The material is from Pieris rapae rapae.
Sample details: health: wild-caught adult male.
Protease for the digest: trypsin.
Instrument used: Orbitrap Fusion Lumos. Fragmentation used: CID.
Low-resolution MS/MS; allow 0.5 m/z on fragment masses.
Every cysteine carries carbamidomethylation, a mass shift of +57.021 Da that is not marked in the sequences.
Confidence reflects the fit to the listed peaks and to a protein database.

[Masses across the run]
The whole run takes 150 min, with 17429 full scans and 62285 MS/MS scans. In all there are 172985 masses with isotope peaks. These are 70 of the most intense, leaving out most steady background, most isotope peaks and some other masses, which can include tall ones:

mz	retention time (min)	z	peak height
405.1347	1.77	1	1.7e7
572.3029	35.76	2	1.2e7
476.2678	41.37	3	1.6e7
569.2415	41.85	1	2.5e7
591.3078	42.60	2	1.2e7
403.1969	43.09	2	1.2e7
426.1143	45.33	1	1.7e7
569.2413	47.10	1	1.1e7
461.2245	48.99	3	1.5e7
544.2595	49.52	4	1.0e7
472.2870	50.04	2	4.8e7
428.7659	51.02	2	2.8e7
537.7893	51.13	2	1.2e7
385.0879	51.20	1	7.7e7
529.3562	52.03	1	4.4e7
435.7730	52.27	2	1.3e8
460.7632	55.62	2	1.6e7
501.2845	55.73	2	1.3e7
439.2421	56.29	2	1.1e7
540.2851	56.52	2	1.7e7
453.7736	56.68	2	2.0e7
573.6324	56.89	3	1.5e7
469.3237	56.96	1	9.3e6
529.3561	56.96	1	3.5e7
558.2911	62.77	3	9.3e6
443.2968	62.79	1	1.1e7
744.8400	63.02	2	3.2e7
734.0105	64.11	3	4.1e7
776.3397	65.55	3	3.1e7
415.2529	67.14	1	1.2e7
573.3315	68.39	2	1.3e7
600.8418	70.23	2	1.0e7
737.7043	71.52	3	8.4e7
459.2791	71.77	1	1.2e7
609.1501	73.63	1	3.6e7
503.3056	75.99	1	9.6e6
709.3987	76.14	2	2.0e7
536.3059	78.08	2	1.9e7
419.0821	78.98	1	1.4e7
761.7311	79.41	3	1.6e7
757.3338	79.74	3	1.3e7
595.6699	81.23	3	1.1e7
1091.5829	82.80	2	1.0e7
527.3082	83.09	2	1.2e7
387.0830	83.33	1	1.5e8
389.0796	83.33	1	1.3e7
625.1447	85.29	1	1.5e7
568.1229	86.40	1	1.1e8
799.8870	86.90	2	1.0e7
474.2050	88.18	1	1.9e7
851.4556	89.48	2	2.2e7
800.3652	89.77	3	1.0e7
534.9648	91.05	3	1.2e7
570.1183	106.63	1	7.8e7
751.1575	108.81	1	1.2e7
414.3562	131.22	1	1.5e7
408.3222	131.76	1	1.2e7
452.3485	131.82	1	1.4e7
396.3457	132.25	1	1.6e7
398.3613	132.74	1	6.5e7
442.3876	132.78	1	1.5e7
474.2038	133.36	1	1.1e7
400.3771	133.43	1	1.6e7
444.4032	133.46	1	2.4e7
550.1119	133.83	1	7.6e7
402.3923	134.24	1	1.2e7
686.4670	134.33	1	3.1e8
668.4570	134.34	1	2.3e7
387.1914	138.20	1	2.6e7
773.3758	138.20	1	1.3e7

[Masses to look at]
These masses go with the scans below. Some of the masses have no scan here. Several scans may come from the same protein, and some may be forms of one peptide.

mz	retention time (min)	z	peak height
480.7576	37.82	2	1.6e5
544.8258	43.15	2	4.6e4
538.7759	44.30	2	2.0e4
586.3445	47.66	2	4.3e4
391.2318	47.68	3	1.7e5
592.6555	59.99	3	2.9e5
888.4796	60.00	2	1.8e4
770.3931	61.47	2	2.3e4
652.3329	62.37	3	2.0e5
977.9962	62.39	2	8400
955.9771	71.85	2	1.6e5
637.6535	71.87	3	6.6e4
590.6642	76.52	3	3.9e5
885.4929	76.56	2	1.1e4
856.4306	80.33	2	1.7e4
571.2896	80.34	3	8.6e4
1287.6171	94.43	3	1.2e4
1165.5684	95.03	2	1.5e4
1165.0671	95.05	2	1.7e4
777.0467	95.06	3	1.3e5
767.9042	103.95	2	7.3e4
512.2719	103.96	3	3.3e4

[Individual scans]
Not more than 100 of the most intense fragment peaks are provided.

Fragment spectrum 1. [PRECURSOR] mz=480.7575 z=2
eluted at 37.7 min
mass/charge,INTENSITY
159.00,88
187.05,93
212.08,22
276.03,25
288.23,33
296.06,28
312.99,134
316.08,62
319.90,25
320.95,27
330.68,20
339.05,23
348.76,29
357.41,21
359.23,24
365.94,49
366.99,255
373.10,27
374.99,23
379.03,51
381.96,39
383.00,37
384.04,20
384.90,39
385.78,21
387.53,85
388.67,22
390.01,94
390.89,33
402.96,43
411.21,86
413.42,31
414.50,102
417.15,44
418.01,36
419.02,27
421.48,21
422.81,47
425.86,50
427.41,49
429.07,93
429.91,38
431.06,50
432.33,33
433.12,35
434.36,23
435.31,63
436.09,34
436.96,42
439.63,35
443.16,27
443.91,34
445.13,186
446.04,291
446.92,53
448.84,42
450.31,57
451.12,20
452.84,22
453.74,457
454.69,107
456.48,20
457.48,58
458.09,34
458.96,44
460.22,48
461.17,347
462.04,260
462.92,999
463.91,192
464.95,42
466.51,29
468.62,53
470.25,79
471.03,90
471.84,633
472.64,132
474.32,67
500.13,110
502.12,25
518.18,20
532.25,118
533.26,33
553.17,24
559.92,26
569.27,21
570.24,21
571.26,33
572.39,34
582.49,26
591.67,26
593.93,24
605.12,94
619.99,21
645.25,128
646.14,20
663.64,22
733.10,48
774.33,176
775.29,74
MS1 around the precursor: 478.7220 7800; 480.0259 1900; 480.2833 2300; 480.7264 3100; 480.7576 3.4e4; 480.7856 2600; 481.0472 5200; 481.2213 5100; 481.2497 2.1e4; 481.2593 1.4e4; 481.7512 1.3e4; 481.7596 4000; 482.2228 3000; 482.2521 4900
Fragment ions:
* 276.03 = y2 +TR
* 390.01 = y3 +N
* 461.17 = y4 +A
* 532.25 = y5 +A
* 645.25 = y6 +L
* 774.33 = y7 +E
* 387.53 = y7++
* 187.05 = b2 +SV
* 316.08 = b3 +E
* 429.07 = b4 +L
* 500.13 = b5 +A
* 571.26 = b6 +A
* 373.10 = y3-NH3
* 443.16 = y4-H2O
* 411.21 = b4-H2O
* 553.17 = b6-H2O
* 159.00 = a2
* 471.84 = precursor-H2O++
* 390.89 = y3 iso1
* 533.26 = y5 iso1
* 646.14 = y6 iso1
* 775.29 = y7 iso1
Proposed sequence: SVELAANTR [0.99]
Protein: transketolase (PIBRA_LOCUS11003, A0A9P0TWQ9, Pieris brassicae)

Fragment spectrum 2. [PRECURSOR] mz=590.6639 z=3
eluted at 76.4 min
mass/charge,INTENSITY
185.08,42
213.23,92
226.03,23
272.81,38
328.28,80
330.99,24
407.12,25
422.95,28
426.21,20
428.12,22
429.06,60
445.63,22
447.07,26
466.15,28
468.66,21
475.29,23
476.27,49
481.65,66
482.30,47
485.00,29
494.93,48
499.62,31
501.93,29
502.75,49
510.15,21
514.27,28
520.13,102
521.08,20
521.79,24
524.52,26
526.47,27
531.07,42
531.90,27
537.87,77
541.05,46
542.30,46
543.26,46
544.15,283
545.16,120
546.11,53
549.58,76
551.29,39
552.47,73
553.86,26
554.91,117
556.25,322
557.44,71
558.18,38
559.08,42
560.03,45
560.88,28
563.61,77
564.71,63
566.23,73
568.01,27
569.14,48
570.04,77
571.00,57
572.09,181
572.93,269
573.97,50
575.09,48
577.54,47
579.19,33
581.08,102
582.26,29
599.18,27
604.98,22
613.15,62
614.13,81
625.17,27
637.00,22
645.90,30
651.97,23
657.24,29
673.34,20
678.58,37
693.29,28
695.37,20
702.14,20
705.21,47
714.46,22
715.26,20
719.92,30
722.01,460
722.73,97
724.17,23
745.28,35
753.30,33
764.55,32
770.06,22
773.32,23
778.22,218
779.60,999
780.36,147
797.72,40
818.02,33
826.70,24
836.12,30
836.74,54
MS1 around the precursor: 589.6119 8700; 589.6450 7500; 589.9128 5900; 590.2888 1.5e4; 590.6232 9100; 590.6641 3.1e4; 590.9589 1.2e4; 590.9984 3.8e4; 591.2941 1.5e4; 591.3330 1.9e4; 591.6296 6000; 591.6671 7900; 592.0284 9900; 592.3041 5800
Fragment ions:
* 773.32 = y7
* 722.01 = y13++
* 779.60 = y14++ +D
* 520.13 = y14+++
* 213.23 = b2 +VL
* 572.09 = b5 +DPF
* 556.25 = b10++
Proposed sequence: VLDPFTVKPLDEAAVR [0.95]
Protein: transketolase (PIBRA_LOCUS11003, A0A9P0TWQ9, Pieris brassicae)

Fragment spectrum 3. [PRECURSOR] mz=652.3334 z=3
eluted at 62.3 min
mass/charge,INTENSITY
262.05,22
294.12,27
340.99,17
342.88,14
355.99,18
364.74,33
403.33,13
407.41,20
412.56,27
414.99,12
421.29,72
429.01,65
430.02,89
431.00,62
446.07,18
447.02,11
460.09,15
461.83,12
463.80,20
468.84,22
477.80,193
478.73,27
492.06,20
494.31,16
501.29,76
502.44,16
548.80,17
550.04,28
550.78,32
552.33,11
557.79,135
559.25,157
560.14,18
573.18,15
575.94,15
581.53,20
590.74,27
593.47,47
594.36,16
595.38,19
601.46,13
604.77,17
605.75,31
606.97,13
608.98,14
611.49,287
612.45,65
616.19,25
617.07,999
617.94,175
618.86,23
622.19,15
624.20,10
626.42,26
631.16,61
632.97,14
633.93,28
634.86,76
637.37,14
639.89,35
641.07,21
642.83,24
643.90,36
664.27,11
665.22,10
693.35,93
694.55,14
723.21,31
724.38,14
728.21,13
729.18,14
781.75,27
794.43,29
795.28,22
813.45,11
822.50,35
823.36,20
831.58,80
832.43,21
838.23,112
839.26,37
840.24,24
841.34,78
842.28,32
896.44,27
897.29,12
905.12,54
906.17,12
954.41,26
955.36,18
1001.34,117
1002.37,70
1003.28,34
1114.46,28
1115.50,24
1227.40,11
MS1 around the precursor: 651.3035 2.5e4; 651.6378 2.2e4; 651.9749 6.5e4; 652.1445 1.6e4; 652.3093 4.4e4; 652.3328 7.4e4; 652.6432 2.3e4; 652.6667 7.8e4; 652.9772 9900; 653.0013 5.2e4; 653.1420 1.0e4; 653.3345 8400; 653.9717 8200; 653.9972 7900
Fragment ions:
* 294.12 = y2 +FK
* 723.21 = y6
* 838.23 = y7 +D
* 1001.34 = y8 +Y
* 501.29 = y8++
* 1114.46 = y9 +I
* 557.79 = y9++
* 841.34 = b8
* 421.29 = b8++
* 954.41 = b9 +I
* 477.80 = b9++
* 559.25 = b10++ +Y
* 617.07 = b11++ +D
* 781.75 = b14++ +NDT
* 831.58 = b15++ +V
* 724.38 = y6 iso1
* 839.26 = y7 iso1
* 842.28 = b8 iso1
* 955.36 = b9 iso1
* 1002.37 = y8 iso1
* 1115.50 = y9 iso1
Proposed sequence: TSRPNTAIIYDNDTVFK [0.99]
Protein: transketolase (PIBRA_LOCUS11003, A0A9P0TWQ9, Pieris brassicae)

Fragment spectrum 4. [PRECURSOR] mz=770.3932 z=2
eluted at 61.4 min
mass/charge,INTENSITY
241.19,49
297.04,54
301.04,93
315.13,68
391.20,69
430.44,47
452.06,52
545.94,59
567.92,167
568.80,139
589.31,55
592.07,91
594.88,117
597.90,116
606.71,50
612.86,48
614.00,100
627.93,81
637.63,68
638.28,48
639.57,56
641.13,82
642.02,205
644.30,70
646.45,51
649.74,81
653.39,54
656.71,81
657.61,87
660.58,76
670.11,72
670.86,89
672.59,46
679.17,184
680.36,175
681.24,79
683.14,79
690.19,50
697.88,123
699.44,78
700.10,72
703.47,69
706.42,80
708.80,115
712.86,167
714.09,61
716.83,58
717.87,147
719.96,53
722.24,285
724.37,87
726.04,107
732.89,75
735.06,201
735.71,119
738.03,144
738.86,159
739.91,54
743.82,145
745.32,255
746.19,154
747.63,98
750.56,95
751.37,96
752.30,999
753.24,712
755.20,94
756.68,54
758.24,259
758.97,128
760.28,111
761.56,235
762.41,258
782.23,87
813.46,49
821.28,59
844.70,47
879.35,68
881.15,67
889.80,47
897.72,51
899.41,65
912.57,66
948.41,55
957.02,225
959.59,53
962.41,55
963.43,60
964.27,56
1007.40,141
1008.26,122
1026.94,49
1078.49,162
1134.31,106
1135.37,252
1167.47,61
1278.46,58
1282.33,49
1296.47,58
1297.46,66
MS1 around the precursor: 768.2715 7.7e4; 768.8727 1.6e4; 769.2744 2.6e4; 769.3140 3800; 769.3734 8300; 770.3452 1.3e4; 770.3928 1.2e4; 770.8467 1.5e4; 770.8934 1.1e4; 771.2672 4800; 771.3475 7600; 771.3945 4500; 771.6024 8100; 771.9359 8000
Fragment ions:
* 391.20 = y3 +FPK
* 592.07 = y5 +SN
* 679.17 = y6 +S
* 879.35 = y8 +TV
* 1007.40 = y9 +Q
* 1078.49 = y10 +A
* 762.41 = b7
* 948.41 = b9 +VS
* 1296.47 = b12 +SNF
* 760.28 = y7-H2O
* 644.30 = b6-NH3
* 745.32 = b7-NH3
* 1278.46 = b12-H2O
* 761.56 = precursor-H2O++
* 746.19 = b7-NH3 iso1
Proposed sequence: YGIQAQTVSSNFPK [0.90]
Protein: Proteasome subunit beta (PIBRA_LOCUS4086, A0A9P0T729, Pieris brassicae)

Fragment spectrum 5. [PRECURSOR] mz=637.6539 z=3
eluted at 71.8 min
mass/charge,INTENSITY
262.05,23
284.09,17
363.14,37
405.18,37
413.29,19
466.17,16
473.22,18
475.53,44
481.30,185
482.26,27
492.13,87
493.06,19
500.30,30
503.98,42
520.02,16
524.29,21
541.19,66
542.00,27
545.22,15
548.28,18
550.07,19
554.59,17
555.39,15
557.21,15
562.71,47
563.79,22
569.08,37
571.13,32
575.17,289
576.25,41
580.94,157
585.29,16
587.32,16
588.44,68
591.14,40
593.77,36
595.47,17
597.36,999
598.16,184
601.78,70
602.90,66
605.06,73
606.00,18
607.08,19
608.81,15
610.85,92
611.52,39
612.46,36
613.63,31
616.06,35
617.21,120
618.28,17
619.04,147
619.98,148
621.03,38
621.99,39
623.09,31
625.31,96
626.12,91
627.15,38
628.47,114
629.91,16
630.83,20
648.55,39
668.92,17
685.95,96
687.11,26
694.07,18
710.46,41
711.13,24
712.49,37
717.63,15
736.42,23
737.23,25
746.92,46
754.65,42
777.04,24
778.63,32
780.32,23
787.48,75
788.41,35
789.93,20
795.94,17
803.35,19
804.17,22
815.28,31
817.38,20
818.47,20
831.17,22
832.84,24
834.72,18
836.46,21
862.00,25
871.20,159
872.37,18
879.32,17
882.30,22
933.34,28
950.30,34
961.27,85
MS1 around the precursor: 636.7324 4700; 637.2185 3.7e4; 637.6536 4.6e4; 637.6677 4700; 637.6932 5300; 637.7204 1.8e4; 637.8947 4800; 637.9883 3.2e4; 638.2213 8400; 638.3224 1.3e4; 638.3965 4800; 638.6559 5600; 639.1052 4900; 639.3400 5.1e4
Fragment ions:
* 405.18 = y3 +TER
* 492.13 = y4 +S
* 591.14 = y5 +V
* 961.27 = y9
* 481.30 = y9++
* 685.95 = y12++ +VFY
* 871.20 = y16++
* 541.19 = b6
* 787.48 = b8 +VF
* 950.30 = b9 +Y
* 625.31 = b12++ +PSD
* 493.06 = y4 iso1
* 542.00 = b6 iso1
* 788.41 = b8 iso1
Proposed sequence: AVPTATVFYPSDAVSTER [0.99]
Protein: transketolase (PIBRA_LOCUS11003, A0A9P0TWQ9, Pieris brassicae)

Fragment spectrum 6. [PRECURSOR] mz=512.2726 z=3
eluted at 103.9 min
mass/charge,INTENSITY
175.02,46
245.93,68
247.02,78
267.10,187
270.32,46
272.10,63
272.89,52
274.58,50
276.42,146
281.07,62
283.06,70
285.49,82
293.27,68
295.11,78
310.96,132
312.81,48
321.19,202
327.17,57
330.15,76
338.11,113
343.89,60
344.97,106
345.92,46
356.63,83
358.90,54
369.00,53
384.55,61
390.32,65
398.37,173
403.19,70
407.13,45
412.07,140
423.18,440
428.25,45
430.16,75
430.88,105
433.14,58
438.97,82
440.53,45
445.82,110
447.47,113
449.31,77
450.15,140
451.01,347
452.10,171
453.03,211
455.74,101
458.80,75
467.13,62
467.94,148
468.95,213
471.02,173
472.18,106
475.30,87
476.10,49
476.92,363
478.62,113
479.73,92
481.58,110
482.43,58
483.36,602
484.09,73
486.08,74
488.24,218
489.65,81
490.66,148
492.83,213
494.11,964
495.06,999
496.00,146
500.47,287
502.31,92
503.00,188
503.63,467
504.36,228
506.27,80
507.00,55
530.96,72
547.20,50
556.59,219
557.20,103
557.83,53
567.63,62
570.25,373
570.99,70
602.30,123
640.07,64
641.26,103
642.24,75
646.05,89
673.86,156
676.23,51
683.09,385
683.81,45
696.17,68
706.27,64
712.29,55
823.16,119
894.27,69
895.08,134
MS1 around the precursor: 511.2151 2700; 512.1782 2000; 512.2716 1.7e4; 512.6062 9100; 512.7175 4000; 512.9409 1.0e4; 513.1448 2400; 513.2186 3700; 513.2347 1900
Fragment ions:
* 175.02 = y1 +R
* 423.18 = y3 +FT
* 570.25 = y4 +F
* 641.26 = y5 +A
* 712.29 = y6 +A
* 430.16 = y7++ +F
* 683.09 = y12++
* 488.24 = b5
* 676.23 = b7 +ST
* 483.36 = b10++ +FAA
* 557.20 = b6-H2O or b11++
Proposed sequence: AVVFASTFAAFFTR [0.99]
Protein: transketolase (PIBRA_LOCUS11003, A0A9P0TWQ9, Pieris brassicae)

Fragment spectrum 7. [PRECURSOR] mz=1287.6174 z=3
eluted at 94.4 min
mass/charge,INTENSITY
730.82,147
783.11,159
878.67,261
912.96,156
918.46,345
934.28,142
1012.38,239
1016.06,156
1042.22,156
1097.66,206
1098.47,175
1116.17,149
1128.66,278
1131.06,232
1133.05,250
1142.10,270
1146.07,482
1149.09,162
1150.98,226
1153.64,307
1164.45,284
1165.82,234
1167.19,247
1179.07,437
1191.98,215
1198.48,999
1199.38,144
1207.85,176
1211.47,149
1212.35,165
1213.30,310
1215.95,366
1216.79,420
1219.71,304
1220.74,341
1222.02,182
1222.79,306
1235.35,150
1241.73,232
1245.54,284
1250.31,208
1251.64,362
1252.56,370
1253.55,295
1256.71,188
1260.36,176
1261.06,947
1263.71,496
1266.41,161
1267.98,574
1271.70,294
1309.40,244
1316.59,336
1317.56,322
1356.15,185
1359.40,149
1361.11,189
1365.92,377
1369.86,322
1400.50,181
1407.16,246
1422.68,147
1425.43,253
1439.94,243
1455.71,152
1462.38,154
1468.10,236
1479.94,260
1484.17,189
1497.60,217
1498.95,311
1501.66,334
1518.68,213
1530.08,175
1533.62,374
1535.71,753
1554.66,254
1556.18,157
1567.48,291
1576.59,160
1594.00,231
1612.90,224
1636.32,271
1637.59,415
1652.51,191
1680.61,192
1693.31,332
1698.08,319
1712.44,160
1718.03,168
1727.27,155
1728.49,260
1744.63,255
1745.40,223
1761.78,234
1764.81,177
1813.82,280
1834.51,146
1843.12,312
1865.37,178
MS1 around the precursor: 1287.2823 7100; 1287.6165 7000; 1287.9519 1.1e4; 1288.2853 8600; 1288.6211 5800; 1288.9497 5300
Fragment ions:
* 1533.62 = y14
* 1316.59 = y25++
* 1365.92 = y26++ +V
* 1422.68 = y27++ +L
* 1479.94 = y28++ +N
* 1744.63 = y33++
* 1042.22 = b21++
* 1498.95 = b30++
* 1843.12 = b36++
* 1164.45 = y10 or b23++
Proposed sequence: MGAISQSNINLVGSHCGVSIGEDGPSQMGLEDIALFR via the M+1 peak [0.60]
Protein: transketolase (PIBRA_LOCUS11003, A0A9P0TWQ9, Pieris brassicae), if the peptide is right

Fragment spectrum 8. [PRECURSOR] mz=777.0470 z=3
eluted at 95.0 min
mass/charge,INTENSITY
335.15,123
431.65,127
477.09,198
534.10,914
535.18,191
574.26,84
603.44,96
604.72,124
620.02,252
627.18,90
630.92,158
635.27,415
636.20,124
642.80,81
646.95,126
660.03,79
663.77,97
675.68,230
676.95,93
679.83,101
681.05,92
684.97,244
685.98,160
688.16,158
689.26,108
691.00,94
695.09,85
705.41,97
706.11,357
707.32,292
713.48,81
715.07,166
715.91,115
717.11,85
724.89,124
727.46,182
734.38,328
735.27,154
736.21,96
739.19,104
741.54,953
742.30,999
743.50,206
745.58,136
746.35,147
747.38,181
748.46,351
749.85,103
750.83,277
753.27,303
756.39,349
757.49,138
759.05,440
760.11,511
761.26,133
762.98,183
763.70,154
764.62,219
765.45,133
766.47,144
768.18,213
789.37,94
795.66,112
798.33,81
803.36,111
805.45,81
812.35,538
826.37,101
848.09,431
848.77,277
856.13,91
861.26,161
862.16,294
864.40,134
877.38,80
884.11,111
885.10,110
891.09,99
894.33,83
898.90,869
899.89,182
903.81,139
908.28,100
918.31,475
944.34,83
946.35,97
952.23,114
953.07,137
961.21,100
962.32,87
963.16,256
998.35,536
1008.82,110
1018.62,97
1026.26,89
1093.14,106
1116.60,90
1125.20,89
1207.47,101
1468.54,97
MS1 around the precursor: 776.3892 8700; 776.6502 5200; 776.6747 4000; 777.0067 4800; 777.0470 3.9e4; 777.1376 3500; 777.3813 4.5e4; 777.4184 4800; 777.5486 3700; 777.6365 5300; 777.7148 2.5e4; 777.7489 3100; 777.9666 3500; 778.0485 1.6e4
Fragment ions:
* 335.15 = y2 +CR
* 477.09 = y4 +AA
* 534.10 = y5 +G
* 635.27 = y6 +T
* 706.11 = y7 +A
* 862.16 = y9 +GV
* 961.21 = y10 +V
* 826.37 = b6
* 1026.26 = b8 +AE
* 684.97 = b11++ +QTL
* 734.38 = b12++ +V
* 762.98 = b13++ +G
* 812.35 = b14++ +V
* 848.09 = b15++ +A
* 898.90 = b16++ +T
* 998.35 = b19++ +GAA
* 688.16 = y7-H2O
* 695.09 = b5-H2O
* 535.18 = y5 iso1
* 636.20 = y6 iso1
Proposed sequence: YIECFIAEQTLVGVATGAACR [0.99]
Protein: transketolase (PIBRA_LOCUS11003, A0A9P0TWQ9, Pieris brassicae)

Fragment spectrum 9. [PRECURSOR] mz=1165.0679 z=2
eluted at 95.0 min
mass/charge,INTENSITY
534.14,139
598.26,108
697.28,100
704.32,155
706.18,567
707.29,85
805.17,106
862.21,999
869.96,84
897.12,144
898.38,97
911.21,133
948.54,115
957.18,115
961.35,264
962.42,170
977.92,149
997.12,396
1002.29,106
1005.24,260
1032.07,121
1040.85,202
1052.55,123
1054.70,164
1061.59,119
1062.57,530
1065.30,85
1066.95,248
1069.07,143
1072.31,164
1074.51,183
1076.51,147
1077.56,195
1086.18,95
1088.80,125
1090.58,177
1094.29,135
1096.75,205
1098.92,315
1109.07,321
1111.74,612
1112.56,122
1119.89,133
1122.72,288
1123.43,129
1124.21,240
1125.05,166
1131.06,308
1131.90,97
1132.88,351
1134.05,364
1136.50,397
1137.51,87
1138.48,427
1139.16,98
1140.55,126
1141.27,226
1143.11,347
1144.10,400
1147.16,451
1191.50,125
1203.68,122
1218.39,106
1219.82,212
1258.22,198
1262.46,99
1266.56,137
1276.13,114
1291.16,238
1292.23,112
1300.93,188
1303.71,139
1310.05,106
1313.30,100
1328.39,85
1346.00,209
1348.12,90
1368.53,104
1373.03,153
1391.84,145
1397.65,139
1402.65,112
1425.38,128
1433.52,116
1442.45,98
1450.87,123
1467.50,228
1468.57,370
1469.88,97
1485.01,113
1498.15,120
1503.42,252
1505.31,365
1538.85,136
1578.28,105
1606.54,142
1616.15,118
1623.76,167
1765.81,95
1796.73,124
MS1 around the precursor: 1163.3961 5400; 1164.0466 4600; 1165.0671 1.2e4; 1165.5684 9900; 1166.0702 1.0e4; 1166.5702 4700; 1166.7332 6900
The same neutral mass as scan 8, at another charge and at about the same time. Recurring here: scan 8's y5, y7, y9 and y10.
Fragment ions:
* 534.14 = y5
* 706.18 = y7 +AT
* 805.17 = y8 +V
* 862.21 = y9 +G
* 961.35 = y10 +V
* 897.12 = b7
* 1368.53 = b11
* 1467.50 = b12 +V
* 1623.76 = b14 +GV
* 1074.51 = y11 or y20-H2O++
* 707.29 = y7 iso1
Proposed sequence: YIECFIAEQTLVGVATGAACR [0.99]
Protein: transketolase (PIBRA_LOCUS11003, A0A9P0TWQ9, Pieris brassicae)

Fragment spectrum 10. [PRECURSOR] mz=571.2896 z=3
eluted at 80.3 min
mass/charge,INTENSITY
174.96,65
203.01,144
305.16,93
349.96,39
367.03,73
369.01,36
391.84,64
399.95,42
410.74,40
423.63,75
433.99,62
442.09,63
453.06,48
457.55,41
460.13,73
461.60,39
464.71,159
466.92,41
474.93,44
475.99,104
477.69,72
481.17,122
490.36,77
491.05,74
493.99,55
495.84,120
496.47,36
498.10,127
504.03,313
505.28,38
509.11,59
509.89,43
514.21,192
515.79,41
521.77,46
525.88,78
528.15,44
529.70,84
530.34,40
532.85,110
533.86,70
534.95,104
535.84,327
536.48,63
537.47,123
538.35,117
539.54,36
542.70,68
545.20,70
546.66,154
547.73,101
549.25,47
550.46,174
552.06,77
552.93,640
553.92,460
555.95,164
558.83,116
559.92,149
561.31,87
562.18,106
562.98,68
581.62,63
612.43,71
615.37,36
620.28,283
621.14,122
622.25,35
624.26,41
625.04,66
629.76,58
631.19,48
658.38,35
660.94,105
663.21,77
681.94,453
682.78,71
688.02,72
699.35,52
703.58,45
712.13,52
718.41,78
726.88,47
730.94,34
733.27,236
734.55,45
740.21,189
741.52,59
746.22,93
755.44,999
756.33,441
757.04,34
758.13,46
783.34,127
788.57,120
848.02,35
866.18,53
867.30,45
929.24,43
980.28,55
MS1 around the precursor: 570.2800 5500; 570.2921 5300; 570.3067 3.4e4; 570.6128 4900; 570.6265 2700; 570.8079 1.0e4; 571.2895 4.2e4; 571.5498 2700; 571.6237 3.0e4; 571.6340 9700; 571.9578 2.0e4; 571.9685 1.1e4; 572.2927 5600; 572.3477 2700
Fragment ions:
* 460.13 = y4
* 620.28 = y5 +C
* 733.27 = y6 +L
* 681.94 = y12++
* 755.44 = y13++ +F
* 504.03 = y13+++
* 203.01 = b2 +SD
* 349.96 = b3 +F
* 552.06 = b5 +DS
* 866.18 = b8 +GKE
* 546.66 = b10++ +LL
* 783.34 = b14++
* 481.17 = b9-H2O++
* 174.96 = a2
* 621.14 = y5 iso1
Proposed sequence: SDFDSGKELLCTVLK [0.99]
Protein: Eukaryotic translation initiation factor 5A (PMACD_LOCUS13755, A0A821WS04, Pieris macdunnoughi)

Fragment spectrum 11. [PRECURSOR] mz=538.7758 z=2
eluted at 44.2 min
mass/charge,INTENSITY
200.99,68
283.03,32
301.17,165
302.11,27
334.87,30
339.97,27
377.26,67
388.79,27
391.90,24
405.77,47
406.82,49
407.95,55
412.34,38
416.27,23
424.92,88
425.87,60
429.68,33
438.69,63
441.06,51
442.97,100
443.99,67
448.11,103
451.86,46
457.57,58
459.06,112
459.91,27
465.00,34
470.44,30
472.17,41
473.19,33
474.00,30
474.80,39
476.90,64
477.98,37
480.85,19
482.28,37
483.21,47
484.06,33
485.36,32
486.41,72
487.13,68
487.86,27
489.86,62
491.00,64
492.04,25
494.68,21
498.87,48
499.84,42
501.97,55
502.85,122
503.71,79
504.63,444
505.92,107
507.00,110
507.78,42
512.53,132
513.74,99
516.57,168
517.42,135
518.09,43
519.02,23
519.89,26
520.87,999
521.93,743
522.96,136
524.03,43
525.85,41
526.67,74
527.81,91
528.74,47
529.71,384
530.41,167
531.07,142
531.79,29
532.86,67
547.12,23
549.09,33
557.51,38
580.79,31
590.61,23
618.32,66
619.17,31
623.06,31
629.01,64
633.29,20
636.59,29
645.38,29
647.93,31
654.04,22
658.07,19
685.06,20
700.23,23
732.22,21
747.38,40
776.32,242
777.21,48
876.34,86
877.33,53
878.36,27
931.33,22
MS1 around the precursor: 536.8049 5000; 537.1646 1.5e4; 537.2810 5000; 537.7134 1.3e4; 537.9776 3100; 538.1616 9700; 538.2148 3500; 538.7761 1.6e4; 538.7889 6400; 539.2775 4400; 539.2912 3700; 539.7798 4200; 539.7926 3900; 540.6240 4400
Fragment ions:
* 377.26 = y3 +TEK
* 448.11 = y4 +A
* 618.32 = y6 +GI
* 747.38 = y7 +E
* 876.34 = y8 +E
* 200.99 = b2 +SL
* 459.06 = b4 +EE
* 700.23 = b7 +GIA
* 441.06 = b4-H2O
* 529.71 = precursor-H2O++
* 459.91 = b4 iso1
* 619.17 = y6 iso1
* 877.33 = y8 iso1
Proposed sequence: SLEEGIATEK [0.95]
Protein: ATP synthase subunit b (A0A220K8M5, Pieris rapae)

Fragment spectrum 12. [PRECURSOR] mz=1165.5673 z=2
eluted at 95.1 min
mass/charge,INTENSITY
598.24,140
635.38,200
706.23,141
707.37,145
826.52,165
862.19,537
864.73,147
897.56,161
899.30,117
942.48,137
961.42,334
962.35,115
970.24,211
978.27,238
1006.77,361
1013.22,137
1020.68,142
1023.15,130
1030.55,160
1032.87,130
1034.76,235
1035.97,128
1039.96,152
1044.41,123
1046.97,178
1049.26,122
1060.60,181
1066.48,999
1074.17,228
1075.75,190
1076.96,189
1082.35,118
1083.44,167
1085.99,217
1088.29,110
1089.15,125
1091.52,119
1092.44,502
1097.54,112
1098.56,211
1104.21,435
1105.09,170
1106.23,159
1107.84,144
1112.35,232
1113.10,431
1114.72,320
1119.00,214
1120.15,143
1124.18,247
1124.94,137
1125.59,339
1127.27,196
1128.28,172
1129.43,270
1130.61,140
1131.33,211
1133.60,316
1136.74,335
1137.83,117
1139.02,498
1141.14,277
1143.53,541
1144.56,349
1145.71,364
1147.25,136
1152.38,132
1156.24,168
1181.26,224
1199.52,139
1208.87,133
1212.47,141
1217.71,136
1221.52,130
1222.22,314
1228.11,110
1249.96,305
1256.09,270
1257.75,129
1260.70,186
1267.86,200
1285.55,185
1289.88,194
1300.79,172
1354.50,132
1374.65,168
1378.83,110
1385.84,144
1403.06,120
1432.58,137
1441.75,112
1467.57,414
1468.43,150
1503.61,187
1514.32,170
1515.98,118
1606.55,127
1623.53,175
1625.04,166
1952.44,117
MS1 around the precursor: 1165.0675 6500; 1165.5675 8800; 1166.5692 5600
Fragment ions:
* 635.38 = y6
* 706.23 = y7 +A
* 862.19 = y9 +GV
* 961.42 = y10 +V
* 1432.58 = y14
* 1503.61 = y15 +A
* 1083.44 = y20++
* 1467.57 = b12
* 1623.53 = b14 +GV
* 1285.55 = y13-H2O
* 1156.24 = precursor-H2O++
* 962.35 = y10 iso1
* 1468.43 = b12 iso1
Proposed sequence: YIECFIAEQTLVGVATGAACR via the M+1 peak [0.45]
Protein: transketolase (PIBRA_LOCUS11003, A0A9P0TWQ9, Pieris brassicae), if the peptide is right

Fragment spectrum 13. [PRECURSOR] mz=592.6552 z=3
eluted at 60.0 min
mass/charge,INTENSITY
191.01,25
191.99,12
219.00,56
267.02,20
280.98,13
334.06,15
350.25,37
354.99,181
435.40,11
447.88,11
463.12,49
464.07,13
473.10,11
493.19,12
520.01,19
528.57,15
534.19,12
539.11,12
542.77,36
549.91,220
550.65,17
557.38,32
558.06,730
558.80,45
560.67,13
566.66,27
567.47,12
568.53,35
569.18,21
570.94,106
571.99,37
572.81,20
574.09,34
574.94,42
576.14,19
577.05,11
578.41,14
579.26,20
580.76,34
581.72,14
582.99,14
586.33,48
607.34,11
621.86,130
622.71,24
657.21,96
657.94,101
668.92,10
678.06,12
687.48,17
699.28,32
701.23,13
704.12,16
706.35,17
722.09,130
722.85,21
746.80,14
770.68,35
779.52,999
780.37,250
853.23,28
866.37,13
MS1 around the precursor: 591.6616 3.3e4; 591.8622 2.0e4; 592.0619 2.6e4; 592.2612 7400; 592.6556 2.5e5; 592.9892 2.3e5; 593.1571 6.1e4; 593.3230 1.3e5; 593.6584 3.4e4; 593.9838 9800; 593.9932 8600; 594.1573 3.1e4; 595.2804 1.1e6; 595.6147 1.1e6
Fragment ions:
* 542.77 = y11++
* 586.33 = y12++ +S
* 621.86 = y13++ +A
* 657.21 = y14++ +A
* 722.09 = y15++ +E
* 779.52 = y16++ +D
* 853.23 = y17++ +F
* 569.18 = y17+++
* 219.00 = b2 +AF
* 463.12 = b4 +DE
* 580.76 = b12++
* 191.01 = a2
* 464.07 = b4 iso1
Proposed sequence: AFDEAASVSGKPTAIIAK [0.99]
Protein: transketolase (PIBRA_LOCUS11003, A0A9P0TWQ9, Pieris brassicae)

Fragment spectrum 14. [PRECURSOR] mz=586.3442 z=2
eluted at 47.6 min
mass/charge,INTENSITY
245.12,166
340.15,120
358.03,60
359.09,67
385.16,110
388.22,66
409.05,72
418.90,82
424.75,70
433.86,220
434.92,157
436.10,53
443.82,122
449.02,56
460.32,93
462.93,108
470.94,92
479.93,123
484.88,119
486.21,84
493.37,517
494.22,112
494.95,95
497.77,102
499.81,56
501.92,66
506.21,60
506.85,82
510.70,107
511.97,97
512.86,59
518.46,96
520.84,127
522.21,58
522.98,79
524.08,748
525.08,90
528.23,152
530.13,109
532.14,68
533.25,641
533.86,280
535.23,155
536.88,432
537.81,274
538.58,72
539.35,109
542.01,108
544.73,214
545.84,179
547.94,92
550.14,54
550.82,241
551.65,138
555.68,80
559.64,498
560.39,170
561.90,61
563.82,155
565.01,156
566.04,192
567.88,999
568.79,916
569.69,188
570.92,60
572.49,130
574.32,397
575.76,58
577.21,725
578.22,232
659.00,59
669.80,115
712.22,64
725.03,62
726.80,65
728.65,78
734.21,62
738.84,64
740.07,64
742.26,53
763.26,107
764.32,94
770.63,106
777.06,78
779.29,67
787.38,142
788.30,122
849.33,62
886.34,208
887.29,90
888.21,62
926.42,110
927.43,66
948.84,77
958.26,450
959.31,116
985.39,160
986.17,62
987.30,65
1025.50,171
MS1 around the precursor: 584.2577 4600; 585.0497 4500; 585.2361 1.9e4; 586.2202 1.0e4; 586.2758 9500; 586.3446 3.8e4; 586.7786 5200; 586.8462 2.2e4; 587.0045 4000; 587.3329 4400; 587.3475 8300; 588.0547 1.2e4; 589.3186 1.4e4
Fragment ions:
* 409.05 = y3 +YVK
* 522.21 = y4 +L
* 787.38 = y6 +QH
* 886.34 = y7 +V
* 443.82 = y7++
* 985.39 = y8 +V
* 493.37 = y8++
* 385.16 = b4
* 763.26 = b7 +QHL
* 926.42 = b8 +Y
* 1025.50 = b9 +V
* 577.21 = precursor-H2O++
* 887.29 = y7 iso1
* 927.43 = b8 iso1
Proposed sequence: SVVVQHLYVK [0.99]
Protein: transketolase (PIBRA_LOCUS11003, A0A9P0TWQ9, Pieris brassicae)

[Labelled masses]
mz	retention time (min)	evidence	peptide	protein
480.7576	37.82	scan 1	SVELAANTR	transketolase (A0A9P0TWQ9)
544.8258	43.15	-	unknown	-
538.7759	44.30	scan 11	SLEEGIATEK	ATP synthase subunit b (A0A220K8M5)
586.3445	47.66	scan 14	SVVVQHLYVK	transketolase (A0A9P0TWQ9)
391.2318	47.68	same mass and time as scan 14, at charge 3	SVVVQHLYVK	transketolase (A0A9P0TWQ9)
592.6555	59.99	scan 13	AFDEAASVSGKPTAIIAK	transketolase (A0A9P0TWQ9)
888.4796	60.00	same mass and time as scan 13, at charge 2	AFDEAASVSGKPTAIIAK	transketolase (A0A9P0TWQ9)
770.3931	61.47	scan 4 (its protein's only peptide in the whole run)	YGIQAQTVSSNFPK	Proteasome subunit beta (A0A9P0T729) (rests on one peptide)
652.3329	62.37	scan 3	TSRPNTAIIYDNDTVFK	transketolase (A0A9P0TWQ9)
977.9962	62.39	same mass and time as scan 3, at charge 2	TSRPNTAIIYDNDTVFK	transketolase (A0A9P0TWQ9)
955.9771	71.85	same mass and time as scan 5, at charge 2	AVPTATVFYPSDAVSTER	transketolase (A0A9P0TWQ9)
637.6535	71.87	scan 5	AVPTATVFYPSDAVSTER	transketolase (A0A9P0TWQ9)
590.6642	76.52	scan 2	VLDPFTVKPLDEAAVR	transketolase (A0A9P0TWQ9)
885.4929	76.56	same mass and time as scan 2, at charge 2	VLDPFTVKPLDEAAVR	transketolase (A0A9P0TWQ9)
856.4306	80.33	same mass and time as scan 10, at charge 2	SDFDSGKELLCTVLK	Eukaryotic translation initiation factor 5A (A0A821WS04)
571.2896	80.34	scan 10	SDFDSGKELLCTVLK	Eukaryotic translation initiation factor 5A (A0A821WS04)
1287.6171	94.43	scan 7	MGAISQSNINLVGSHCGVSIGEDGPSQMGLEDIALFR via the M+1 peak (uncertain)	transketolase (A0A9P0TWQ9), if the peptide is right
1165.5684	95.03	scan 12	YIECFIAEQTLVGVATGAACR via the M+1 peak (only a guess)	transketolase (A0A9P0TWQ9), if the peptide is right
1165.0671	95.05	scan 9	YIECFIAEQTLVGVATGAACR	transketolase (A0A9P0TWQ9)
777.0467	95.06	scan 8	YIECFIAEQTLVGVATGAACR	transketolase (A0A9P0TWQ9)
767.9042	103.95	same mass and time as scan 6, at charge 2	AVVFASTFAAFFTR	transketolase (A0A9P0TWQ9)
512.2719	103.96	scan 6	AVVFASTFAAFFTR	transketolase (A0A9P0TWQ9)

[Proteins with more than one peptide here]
- Scans 1, 2, 3, 5, 6, 8, 9, 13 and 14: 8 peptides of transketolase (PIBRA_LOCUS11003, A0A9P0TWQ9, Pieris brassicae). These scans cover residues 224-241, 359-379, 382-395, 439-465, 472-488, 531-546 and 581-590 of its 622 residues. Scans 7 and 12 may belong here too.